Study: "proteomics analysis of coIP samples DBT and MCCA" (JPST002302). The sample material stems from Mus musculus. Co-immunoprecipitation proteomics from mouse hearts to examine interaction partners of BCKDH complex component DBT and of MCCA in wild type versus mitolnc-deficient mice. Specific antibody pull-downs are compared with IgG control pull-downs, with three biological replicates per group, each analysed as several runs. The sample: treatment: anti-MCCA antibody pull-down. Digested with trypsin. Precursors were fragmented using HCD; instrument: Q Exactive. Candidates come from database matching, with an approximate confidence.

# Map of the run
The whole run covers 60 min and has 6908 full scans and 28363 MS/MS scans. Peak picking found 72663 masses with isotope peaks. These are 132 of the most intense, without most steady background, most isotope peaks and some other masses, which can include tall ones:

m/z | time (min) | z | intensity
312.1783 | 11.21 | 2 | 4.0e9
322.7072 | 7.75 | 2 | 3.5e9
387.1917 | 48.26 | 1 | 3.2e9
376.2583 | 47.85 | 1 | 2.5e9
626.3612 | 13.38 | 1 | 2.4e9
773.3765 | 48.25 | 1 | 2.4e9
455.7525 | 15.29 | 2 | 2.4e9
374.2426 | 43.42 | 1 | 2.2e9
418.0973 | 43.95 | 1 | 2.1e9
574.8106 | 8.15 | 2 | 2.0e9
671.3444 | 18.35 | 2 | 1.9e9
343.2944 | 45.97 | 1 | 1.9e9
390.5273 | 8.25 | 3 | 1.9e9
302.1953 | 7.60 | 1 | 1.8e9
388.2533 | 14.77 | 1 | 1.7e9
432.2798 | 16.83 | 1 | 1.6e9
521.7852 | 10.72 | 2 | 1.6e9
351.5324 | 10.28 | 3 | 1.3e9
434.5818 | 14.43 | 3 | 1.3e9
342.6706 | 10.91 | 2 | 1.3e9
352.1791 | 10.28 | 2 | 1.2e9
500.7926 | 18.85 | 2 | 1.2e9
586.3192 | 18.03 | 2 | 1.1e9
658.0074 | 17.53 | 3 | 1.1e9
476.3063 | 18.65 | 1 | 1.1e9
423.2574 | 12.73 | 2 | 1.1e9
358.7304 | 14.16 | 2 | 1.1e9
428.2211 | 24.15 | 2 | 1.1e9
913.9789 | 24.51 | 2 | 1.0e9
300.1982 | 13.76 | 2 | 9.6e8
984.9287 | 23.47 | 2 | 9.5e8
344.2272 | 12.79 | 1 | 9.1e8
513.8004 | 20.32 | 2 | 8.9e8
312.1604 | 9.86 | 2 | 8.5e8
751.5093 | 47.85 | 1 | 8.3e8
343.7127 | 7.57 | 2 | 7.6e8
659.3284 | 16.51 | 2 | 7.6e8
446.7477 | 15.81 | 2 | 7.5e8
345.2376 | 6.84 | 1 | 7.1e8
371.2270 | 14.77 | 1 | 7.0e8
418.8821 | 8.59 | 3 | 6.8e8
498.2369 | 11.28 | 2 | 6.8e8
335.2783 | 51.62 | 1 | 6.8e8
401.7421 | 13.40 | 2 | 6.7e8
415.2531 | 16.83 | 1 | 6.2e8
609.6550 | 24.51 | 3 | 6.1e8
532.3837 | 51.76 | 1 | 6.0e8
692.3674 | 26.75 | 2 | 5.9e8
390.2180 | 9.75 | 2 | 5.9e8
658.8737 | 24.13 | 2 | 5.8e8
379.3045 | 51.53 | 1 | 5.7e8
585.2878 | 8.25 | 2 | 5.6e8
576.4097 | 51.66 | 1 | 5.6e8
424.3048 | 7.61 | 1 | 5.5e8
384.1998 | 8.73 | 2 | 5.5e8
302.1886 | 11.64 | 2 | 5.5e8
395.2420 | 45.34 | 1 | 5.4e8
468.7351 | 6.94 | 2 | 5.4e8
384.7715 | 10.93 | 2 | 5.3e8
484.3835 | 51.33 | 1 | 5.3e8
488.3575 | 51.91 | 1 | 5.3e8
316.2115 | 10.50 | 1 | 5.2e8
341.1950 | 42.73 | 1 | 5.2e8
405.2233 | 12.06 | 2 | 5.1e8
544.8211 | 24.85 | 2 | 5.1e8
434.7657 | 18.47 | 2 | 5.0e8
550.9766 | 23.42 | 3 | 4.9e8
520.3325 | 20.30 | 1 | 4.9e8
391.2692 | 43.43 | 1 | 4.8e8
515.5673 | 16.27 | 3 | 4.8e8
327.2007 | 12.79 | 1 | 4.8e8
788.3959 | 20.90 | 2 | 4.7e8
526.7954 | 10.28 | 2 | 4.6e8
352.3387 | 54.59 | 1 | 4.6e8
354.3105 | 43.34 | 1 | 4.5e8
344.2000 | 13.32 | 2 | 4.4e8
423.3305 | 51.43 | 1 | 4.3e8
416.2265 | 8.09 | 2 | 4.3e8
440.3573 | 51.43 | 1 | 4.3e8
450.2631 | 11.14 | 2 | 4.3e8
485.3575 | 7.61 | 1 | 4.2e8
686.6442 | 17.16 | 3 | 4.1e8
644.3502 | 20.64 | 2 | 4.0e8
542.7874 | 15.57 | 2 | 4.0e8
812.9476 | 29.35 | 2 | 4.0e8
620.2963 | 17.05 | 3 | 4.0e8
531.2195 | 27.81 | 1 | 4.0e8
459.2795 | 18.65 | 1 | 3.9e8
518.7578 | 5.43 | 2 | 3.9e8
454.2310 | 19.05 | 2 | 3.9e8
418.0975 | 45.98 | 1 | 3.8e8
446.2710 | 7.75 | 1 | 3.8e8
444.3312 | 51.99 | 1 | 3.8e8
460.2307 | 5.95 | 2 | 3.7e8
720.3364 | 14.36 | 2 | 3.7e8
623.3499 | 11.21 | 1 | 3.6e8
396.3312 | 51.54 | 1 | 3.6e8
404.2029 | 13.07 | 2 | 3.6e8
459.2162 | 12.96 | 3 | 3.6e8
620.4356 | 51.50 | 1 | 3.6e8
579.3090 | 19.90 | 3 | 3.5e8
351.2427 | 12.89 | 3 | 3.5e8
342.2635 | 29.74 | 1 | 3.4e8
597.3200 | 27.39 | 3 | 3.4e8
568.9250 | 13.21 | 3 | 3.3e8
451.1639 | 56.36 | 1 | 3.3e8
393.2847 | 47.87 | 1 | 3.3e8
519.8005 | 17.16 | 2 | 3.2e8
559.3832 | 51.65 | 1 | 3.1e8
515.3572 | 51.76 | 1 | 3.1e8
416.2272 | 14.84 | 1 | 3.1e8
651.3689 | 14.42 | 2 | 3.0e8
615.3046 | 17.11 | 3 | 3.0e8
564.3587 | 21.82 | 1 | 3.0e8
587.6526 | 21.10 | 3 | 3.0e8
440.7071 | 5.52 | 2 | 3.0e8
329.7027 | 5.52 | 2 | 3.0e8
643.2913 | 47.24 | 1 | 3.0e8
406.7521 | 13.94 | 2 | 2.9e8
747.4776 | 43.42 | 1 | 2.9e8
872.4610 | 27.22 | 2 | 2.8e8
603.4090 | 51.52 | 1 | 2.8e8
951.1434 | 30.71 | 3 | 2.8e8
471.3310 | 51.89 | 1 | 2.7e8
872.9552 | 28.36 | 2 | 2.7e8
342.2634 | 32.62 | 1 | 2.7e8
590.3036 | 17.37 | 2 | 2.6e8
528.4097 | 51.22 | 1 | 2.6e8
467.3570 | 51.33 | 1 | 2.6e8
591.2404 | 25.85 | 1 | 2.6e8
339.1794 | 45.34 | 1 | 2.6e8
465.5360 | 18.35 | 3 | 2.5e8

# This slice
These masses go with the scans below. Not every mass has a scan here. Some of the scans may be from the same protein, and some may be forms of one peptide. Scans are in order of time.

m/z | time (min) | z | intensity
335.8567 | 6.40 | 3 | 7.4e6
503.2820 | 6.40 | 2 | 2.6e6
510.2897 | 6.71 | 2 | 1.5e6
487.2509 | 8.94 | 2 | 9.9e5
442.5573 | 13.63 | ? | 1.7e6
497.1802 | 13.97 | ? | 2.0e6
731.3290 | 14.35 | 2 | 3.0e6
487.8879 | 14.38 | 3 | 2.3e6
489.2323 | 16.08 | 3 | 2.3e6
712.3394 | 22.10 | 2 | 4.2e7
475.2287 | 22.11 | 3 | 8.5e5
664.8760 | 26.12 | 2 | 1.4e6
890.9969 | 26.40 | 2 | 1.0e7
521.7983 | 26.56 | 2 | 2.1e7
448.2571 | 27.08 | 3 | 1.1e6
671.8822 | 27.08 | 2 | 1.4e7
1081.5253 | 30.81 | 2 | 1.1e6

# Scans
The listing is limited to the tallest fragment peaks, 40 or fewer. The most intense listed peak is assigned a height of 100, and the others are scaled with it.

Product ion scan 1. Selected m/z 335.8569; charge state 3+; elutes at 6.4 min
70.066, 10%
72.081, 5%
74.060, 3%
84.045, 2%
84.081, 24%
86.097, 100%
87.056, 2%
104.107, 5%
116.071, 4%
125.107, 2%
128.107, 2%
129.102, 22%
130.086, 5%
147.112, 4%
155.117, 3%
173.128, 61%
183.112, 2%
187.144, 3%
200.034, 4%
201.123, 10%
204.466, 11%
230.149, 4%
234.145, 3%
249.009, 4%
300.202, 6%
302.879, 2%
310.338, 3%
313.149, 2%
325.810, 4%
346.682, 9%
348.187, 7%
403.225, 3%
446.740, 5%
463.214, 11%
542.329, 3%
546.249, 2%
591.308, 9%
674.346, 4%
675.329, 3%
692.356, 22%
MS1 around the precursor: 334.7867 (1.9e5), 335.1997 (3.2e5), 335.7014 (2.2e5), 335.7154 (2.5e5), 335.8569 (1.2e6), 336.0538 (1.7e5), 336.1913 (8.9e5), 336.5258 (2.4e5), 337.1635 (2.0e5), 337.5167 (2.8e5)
Match: LSITKDNSK
Confidence in the match: 0.99
Runners-up: nothing close
Protein: CP1-10 heavy chain variable region (CP1-10VH, B5UB62)
Ions assigned: 147.11 y1 +K, 74.06 y1 2+, 234.15 y2 +S, 348.19 y3 +N, 463.21 y4 +D, 591.31 y5 +K, 692.36 y6 +T, 346.68 y6 2+, 403.23 y7 2+ +I, 446.74 y8 2+ +S, 201.12 b2 +LS, 129.10 y1-H2O, 130.09 y1-NH3, 674.35 y6-H2O, 675.33 y6-NH3, 183.11 b2-H2O, 173.13 a2, 230.15 internal-TK, 84.08 imm. K-NH3, 86.10 imm. L/I, 87.06 imm. N

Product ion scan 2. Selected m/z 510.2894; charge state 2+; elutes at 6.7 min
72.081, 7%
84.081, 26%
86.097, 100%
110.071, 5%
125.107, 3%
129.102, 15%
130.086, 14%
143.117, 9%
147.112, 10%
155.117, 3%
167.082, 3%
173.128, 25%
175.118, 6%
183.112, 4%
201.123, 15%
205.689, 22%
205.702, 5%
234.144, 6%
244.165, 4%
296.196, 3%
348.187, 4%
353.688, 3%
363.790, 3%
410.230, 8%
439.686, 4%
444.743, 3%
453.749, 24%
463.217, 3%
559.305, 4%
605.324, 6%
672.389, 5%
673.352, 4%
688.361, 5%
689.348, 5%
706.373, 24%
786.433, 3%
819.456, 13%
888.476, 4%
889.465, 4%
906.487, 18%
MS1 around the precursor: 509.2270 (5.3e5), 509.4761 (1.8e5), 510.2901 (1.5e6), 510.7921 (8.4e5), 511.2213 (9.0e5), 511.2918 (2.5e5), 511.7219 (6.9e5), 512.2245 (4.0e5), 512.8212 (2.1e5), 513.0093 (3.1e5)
Against scan 1, this peptide measures about 14.02 Da heavier. Shared peaks include that scan's b2, y1, y2, y3 and y4. Moved by the same mass, divided by the ion's charge: scan 1's y5 to 605.32, y6 to 706.37, y6 2+ to 353.69, y7 2+ to 410.23, y8 2+ to 453.75.
Match: LSITK[+14.0157]DNSK
Confidence in the match: 0.80
Runners-up: LSITKD[+14.0157]NSK (0.10)
The doubt is over which residue is modified.
Protein: CP1-10 heavy chain variable region (CP1-10VH, B5UB62)
Ions assigned, taking the likeliest candidate: 147.11 y1 +K, 234.14 y2 +S, 348.19 y3 +N, 463.22 y4 +D, 605.32 y5 +K[+14.0157], 706.37 y6 +T, 353.69 y6 2+, 819.46 y7 +I, 410.23 y7 2+, 906.49 y8 +S, 453.75 y8 2+, 201.12 b2 +LS, 672.39 b6, 786.43 b7 +N, 129.10 y1-H2O, 130.09 y1-NH3, 688.36 y6-H2O, 689.35 y6-NH3, 888.48 y8-H2O, 889.47 y8-NH3, 444.74 y8-H2O 2+, 183.11 b2-H2O, 296.20 b3-H2O, 173.13 a2, 244.17 internal-TK[+14.0157], 84.08 imm. K-NH3, 86.10 imm. L/I

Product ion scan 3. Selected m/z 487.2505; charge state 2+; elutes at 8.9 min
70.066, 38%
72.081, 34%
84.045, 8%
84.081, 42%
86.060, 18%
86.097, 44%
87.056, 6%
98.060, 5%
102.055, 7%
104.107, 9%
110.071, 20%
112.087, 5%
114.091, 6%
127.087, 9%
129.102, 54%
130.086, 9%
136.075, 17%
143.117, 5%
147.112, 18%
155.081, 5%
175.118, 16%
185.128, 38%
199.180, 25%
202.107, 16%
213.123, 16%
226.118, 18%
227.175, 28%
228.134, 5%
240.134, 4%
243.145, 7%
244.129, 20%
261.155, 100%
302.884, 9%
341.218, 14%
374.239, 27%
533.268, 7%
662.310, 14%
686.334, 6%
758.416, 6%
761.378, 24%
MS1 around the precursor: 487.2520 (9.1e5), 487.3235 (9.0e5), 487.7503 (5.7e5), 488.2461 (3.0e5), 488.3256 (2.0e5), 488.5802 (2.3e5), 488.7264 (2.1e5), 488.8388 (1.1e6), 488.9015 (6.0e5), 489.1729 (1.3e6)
Match: [+26.0157]-ATLEQTER
Confidence in the match: 0.45
Runners-up: nothing close
Protein: Myosin-8 (Myh8, P13542) (or a close relative), if the peptide is right
Ions assigned: 175.12 y1 +R, 533.27 y4 +QTE, 662.31 y5 +E, 98.06 b1 +[+26.0157]-A, 70.07 a1, 84.05 imm. E-H2O, 86.10 imm. L/I, 102.06 imm. E, 112.09 imm. R-NH3

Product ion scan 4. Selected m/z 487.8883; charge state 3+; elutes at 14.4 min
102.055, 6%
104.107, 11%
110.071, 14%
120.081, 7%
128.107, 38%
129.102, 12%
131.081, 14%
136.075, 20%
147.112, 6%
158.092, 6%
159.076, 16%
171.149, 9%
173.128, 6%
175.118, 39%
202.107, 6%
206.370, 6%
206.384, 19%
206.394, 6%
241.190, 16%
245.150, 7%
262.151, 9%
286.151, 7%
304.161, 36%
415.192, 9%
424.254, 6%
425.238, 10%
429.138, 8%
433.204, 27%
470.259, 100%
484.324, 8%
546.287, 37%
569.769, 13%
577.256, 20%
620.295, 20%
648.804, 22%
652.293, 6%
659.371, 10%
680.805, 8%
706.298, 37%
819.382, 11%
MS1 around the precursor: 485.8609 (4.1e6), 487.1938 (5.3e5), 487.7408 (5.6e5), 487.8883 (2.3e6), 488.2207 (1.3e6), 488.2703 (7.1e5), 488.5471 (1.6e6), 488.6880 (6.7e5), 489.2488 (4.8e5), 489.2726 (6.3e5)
Match: TGTAEM[+15.9949]SSILEER with a sodium ion in place of a proton (+21.982 Da) (unlocalised)
Confidence in the match: 0.90
Runners-up: nothing close
Protein: ATP synthase F(1) complex subunit alpha, mitochondrial (Atp5f1a, Q03265)
Ions assigned: 175.12 y1 +R, 304.16 y2 +E, 433.20 y3 +E, 546.29 y4 +L, 659.37 y5 +I, 652.29 y11 2+, 680.81 y12 2+ +G, 159.08 b2 +TG, 158.09 y1-NH3, 286.15 y2-H2O, 415.19 y3-H2O, 620.30 y11-CH4SO 2+, 648.80 y12-CH4SO 2+, 131.08 a2, 102.06 imm. E

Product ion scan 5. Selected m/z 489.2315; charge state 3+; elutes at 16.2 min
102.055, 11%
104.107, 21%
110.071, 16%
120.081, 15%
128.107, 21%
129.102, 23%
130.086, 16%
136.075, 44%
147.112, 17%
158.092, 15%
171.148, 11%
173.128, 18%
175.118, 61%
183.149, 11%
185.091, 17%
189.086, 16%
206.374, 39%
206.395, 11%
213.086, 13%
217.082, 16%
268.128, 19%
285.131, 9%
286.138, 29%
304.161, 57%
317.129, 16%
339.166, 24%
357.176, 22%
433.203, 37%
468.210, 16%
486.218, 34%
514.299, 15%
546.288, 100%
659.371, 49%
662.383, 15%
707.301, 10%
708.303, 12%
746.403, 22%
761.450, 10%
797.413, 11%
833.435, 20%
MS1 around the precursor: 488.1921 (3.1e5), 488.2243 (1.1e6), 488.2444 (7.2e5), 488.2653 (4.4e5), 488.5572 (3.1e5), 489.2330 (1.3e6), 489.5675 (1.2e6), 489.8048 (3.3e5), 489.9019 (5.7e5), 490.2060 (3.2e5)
Compared with scan 4, the neutral mass is about 4.03 Da heavier. Recurring here: scan 4's y1, y2, y3, y4 and y5.
Match: [+26.0157]-TGTAEM[+15.9949]SSILEER
Confidence in the match: 0.85
Runners-up: nothing close
Protein: ATP synthase F(1) complex subunit alpha, mitochondrial (Atp5f1a, Q03265)
Ions assigned: 175.12 y1 +R, 304.16 y2 +E, 433.20 y3 +E, 546.29 y4 +L, 659.37 y5 +I, 746.40 y6 +S, 833.44 y7 +S, 185.09 b2 +[+26.0157]-TG, 286.14 b3 +T, 357.18 b4 +A, 486.22 b5 +E, 158.09 y1-NH3, 268.13 b3-H2O, 339.17 b4-H2O, 468.21 b5-H2O, 102.06 imm. E

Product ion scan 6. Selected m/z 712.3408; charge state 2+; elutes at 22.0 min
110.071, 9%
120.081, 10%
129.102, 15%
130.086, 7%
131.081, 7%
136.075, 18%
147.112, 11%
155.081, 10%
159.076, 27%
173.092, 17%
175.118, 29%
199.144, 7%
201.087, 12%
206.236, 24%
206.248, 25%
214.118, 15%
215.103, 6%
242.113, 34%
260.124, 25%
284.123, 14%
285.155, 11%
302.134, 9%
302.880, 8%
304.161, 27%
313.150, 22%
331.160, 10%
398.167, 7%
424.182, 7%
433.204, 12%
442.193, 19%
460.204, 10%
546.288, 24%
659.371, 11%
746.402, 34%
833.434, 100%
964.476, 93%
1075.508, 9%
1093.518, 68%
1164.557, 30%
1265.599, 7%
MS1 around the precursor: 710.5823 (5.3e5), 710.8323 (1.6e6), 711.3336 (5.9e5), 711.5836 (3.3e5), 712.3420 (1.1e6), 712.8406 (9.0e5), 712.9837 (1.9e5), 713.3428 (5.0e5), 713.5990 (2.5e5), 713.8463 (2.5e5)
Relative to scan 4, this peptide measures about 37.98 Da lighter. The peaks in common include that scan's b2, y1, y2, y3, y4 and y5.
Match: TGTAEMSSILEER
Confidence in the match: 0.99
Runners-up: nothing close
Protein: ATP synthase F(1) complex subunit alpha, mitochondrial (Atp5f1a, Q03265)
Ions assigned: 175.12 y1 +R, 304.16 y2 +E, 433.20 y3 +E, 546.29 y4 +L, 659.37 y5 +I, 746.40 y6 +S, 833.43 y7 +S, 964.48 y8 +M, 1093.52 y9 +E, 1164.56 y10 +A, 1265.60 y11 +T, 159.08 b2 +TG, 260.12 b3 +T, 331.16 b4 +A, 460.20 b5 +E, 1075.51 y9-H2O, 242.11 b3-H2O, 313.15 b4-H2O, 442.19 b5-H2O, 131.08 a2, 155.08 internal-TA-H2O, 173.09 internal-TA, 201.09 internal-AE, 284.12 internal-TAE-H2O, 302.13 internal-TAE

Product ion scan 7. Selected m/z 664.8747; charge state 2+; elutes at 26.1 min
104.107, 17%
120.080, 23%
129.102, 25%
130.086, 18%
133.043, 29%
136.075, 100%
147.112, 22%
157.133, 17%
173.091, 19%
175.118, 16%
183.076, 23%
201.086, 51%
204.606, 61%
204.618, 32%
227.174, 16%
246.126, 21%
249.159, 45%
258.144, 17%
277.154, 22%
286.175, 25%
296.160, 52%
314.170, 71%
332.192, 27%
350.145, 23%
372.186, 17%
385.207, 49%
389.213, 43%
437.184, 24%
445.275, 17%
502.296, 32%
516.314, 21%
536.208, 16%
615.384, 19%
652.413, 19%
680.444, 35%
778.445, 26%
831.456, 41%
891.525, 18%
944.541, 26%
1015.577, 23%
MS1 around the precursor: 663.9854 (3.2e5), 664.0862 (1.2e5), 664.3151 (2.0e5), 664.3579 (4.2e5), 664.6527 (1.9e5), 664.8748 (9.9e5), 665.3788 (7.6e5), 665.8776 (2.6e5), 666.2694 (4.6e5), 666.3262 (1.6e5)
Match: [+27.9949]-TAIAIDTILNQK
Confidence in the match: 0.85
Runners-up: nothing close
Protein: a variant or close relative of ATP synthase F(1) complex subunit alpha, mitochondrial (Atp5f1a, Q03265)
Ions assigned: 147.11 y1 +K, 389.21 y3 +NQ, 502.30 y4 +L, 615.38 y5 +I, 831.46 y7 +DT, 944.54 y8 +I, 1015.58 y9 +A, 201.09 b2 +[+27.9949]-TA, 314.17 b3 +I, 385.21 b4 +A, 129.10 y1-H2O, 130.09 y1-NH3, 258.14 y2-NH3, 372.19 y3-NH3, 183.08 b2-H2O, 296.16 b3-H2O, 173.09 a2, 286.18 a3, 227.17 internal-IL

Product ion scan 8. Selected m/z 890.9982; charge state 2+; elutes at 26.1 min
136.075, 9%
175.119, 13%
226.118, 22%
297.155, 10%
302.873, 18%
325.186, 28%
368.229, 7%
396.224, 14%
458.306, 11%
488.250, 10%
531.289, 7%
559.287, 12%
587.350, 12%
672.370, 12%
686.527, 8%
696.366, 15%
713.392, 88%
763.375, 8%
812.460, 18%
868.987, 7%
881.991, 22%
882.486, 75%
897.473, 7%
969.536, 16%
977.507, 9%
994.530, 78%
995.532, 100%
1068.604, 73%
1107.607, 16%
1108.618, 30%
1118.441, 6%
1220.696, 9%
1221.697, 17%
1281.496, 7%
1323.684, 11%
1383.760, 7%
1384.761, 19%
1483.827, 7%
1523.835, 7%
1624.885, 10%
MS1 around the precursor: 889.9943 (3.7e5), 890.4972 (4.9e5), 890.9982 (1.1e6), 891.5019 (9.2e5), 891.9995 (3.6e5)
Match: RTGAIVDVPVGEELLGR
Confidence in the match: 0.90
Runners-up: nothing close
Protein: ATP synthase F(1) complex subunit alpha, mitochondrial (Atp5f1a, Q03265)
Ions assigned: 175.12 y1 +R, 458.31 y4 +LLG, 587.35 y5 +E, 969.54 y9, 1068.60 y10 +V, 1523.84 y15, 1624.89 y16 +T, 713.39 b7, 812.46 b8 +V, 1323.68 b13, 696.37 b7-NH3, 881.99 p-H2O 2+, 882.49 p-NH3 2+
Probable co-eluting peptide: APQVYILPPPAEQLSR [z=2] - 297.16 b3, 396.22 b4, 559.29 b5, 672.37 b6, 897.47 y8, 994.53 y9, 1107.61 y10, 1220.70 y11, 1383.76 y12

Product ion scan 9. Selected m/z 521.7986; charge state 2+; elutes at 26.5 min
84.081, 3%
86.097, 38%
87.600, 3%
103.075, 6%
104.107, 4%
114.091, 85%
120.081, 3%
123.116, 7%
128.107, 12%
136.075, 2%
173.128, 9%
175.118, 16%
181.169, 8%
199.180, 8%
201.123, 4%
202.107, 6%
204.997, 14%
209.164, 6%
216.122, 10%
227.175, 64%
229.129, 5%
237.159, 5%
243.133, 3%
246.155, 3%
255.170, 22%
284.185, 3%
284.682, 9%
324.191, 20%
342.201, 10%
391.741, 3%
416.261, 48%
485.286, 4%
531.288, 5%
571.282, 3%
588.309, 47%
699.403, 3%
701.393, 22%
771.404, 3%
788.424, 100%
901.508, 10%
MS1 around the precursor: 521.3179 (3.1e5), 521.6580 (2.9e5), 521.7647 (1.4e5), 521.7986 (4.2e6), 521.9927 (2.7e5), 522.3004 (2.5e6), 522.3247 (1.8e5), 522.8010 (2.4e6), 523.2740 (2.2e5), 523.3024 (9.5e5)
Match: [+42.0106]-VLSIGDGIAR
Confidence in the match: 0.85
Runners-up: nothing close
Protein: ATP synthase F(1) complex subunit alpha, mitochondrial (Atp5f1a, Q03265)
Ions assigned: 175.12 y1 +R, 246.16 y2 +A, 416.26 y4 +GI, 531.29 y5 +D, 588.31 y6 +G, 701.39 y7 +I, 788.42 y8 +S, 901.51 y9 +L, 255.17 b2 +[+42.0106]-VL, 342.20 b3 +S, 229.13 y2-NH3, 571.28 y6-NH3, 771.40 y8-NH3, 237.16 b2-H2O, 324.19 b3-H2O, 114.09 a1, 227.18 a2, 173.13 internal-LS-CO, 201.12 internal-LS, 86.10 imm. L/I

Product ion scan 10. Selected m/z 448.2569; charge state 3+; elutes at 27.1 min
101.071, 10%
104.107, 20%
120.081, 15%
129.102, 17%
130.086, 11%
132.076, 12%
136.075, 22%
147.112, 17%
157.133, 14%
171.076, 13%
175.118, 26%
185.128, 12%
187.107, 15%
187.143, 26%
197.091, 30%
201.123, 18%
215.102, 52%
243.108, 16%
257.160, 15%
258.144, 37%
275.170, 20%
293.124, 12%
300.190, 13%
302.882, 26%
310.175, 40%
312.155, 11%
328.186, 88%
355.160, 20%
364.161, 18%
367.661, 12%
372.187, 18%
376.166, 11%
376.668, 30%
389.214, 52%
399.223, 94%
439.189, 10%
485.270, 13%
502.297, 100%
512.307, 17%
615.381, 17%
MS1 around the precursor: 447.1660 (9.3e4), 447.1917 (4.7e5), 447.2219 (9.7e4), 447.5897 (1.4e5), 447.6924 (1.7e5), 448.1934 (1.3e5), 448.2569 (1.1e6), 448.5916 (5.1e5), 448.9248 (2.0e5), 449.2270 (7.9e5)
Against scan 7, the neutral mass is about 14.01 Da heavier. Shared peaks include that scan's y1, y3, y4 and y5. Shifted by that mass: scan 7's b2 to 215.10, b3 to 328.19, b4 to 399.22.
Match: [+42.0106]-TAIAIDTILNQK
Confidence in the match: 0.90
Runners-up: nothing close
Protein: a variant or close relative of ATP synthase F(1) complex subunit alpha, mitochondrial (Atp5f1a, Q03265)
Ions assigned: 147.11 y1 +K, 275.17 y2 +Q, 389.21 y3 +N, 502.30 y4 +L, 615.38 y5 +I, 215.10 b2 +[+42.0106]-TA, 328.19 b3 +I, 399.22 b4 +A, 512.31 b5 +I, 129.10 y1-H2O, 130.09 y1-NH3, 257.16 y2-H2O, 258.14 y2-NH3, 372.19 y3-NH3, 485.27 y4-NH3, 197.09 b2-H2O, 310.18 b3-H2O, 187.11 a2, 300.19 a3, 157.13 internal-AI-CO, 185.13 internal-AI, 243.11 internal-NQ, 101.07 imm. Q

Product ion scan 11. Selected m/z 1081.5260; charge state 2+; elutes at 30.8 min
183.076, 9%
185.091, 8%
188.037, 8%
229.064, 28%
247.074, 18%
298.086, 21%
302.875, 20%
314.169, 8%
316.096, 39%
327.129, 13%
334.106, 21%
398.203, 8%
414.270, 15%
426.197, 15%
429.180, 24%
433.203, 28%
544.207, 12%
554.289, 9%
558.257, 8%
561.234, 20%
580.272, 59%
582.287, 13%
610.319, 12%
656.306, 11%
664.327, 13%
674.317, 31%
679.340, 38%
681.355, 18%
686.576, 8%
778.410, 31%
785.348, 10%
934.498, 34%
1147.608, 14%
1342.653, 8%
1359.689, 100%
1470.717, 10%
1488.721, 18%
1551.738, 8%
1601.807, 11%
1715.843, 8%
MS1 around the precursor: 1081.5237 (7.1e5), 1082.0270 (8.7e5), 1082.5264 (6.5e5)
Match: [+42.0106]-GM[+15.9949]SLNLEPDNVGVVVFGNDK
Confidence in the match: 0.80
Runners-up: nothing close
Protein: ATP synthase F(1) complex subunit alpha, mitochondrial (Atp5f1a, Q03265), if the peptide is right
Ions assigned: 433.20 y4, 580.27 y5 +F, 679.34 y6 +V, 778.41 y7 +V, 934.50 y9 +GV, 1147.61 y11 +NV, 1359.69 y13 +PD, 1488.72 y14 +E, 1601.81 y15 +L, 1715.84 y16 +N, 247.07 b2 +[+42.0106]-GM[+15.9949], 334.11 b3 +S, 561.23 b5 +LN, 674.32 b6 +L, 1342.65 y13-NH3, 1470.72 y14-H2O, 183.08 b2-CH4SO, 229.06 b2-H2O, 316.10 b3-H2O, 429.18 b4-H2O, 544.21 b5-NH3, 610.32 b6-CH4SO, 656.31 b6-H2O, 785.35 b7-H2O, 327.13 internal-PDN, 426.20 internal-PDNV, 582.29 internal-PDNVGV

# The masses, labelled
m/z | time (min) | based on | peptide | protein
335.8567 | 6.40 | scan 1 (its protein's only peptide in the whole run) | LSITKDNSK | CP1-10VH (rests on one peptide)
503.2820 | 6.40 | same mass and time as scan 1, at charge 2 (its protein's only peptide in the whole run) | LSITKDNSK | CP1-10VH (rests on one peptide)
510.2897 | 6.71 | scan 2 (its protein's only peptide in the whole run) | LSITK[+14.0157]DNSK (site uncertain) | CP1-10VH (rests on one peptide)
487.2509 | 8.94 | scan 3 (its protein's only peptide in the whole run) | [+26.0157]-ATLEQTER (only a guess) | Myh8 (or a close relative), if the peptide is right (rests on one peptide)
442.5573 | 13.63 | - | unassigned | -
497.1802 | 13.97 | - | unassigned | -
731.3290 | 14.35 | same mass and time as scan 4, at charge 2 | TGTAEM[+15.9949]SSILEER and a sodium ion in place of a proton (+21.982 Da), position not fixed by the fragments | Atp5f1a
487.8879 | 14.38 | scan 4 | TGTAEM[+15.9949]SSILEER with a sodium ion in place of a proton (+21.982 Da); the site is not settled | Atp5f1a
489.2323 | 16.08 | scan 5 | [+26.0157]-TGTAEM[+15.9949]SSILEER | Atp5f1a
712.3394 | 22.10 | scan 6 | TGTAEMSSILEER | Atp5f1a
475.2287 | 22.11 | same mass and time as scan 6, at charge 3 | TGTAEMSSILEER | Atp5f1a
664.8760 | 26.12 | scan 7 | [+27.9949]-TAIAIDTILNQK | a variant or close relative of Atp5f1a
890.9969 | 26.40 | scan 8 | RTGAIVDVPVGEELLGR | Atp5f1a
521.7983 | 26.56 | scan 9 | [+42.0106]-VLSIGDGIAR | Atp5f1a
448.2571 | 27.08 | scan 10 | [+42.0106]-TAIAIDTILNQK | a variant or close relative of Atp5f1a
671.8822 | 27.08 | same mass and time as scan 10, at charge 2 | [+42.0106]-TAIAIDTILNQK | a variant or close relative of Atp5f1a
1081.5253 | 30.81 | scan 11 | [+42.0106]-GM[+15.9949]SLNLEPDNVGVVVFGNDK (uncertain) | Atp5f1a, if the peptide is right

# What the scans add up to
- Scans 4, 5, 6, 7, 8, 9 and 10: 4 peptides of ATP synthase F(1) complex subunit alpha, mitochondrial (Atp5f1a, Q03265) or of its close relatives. Scan 11 may belong here too.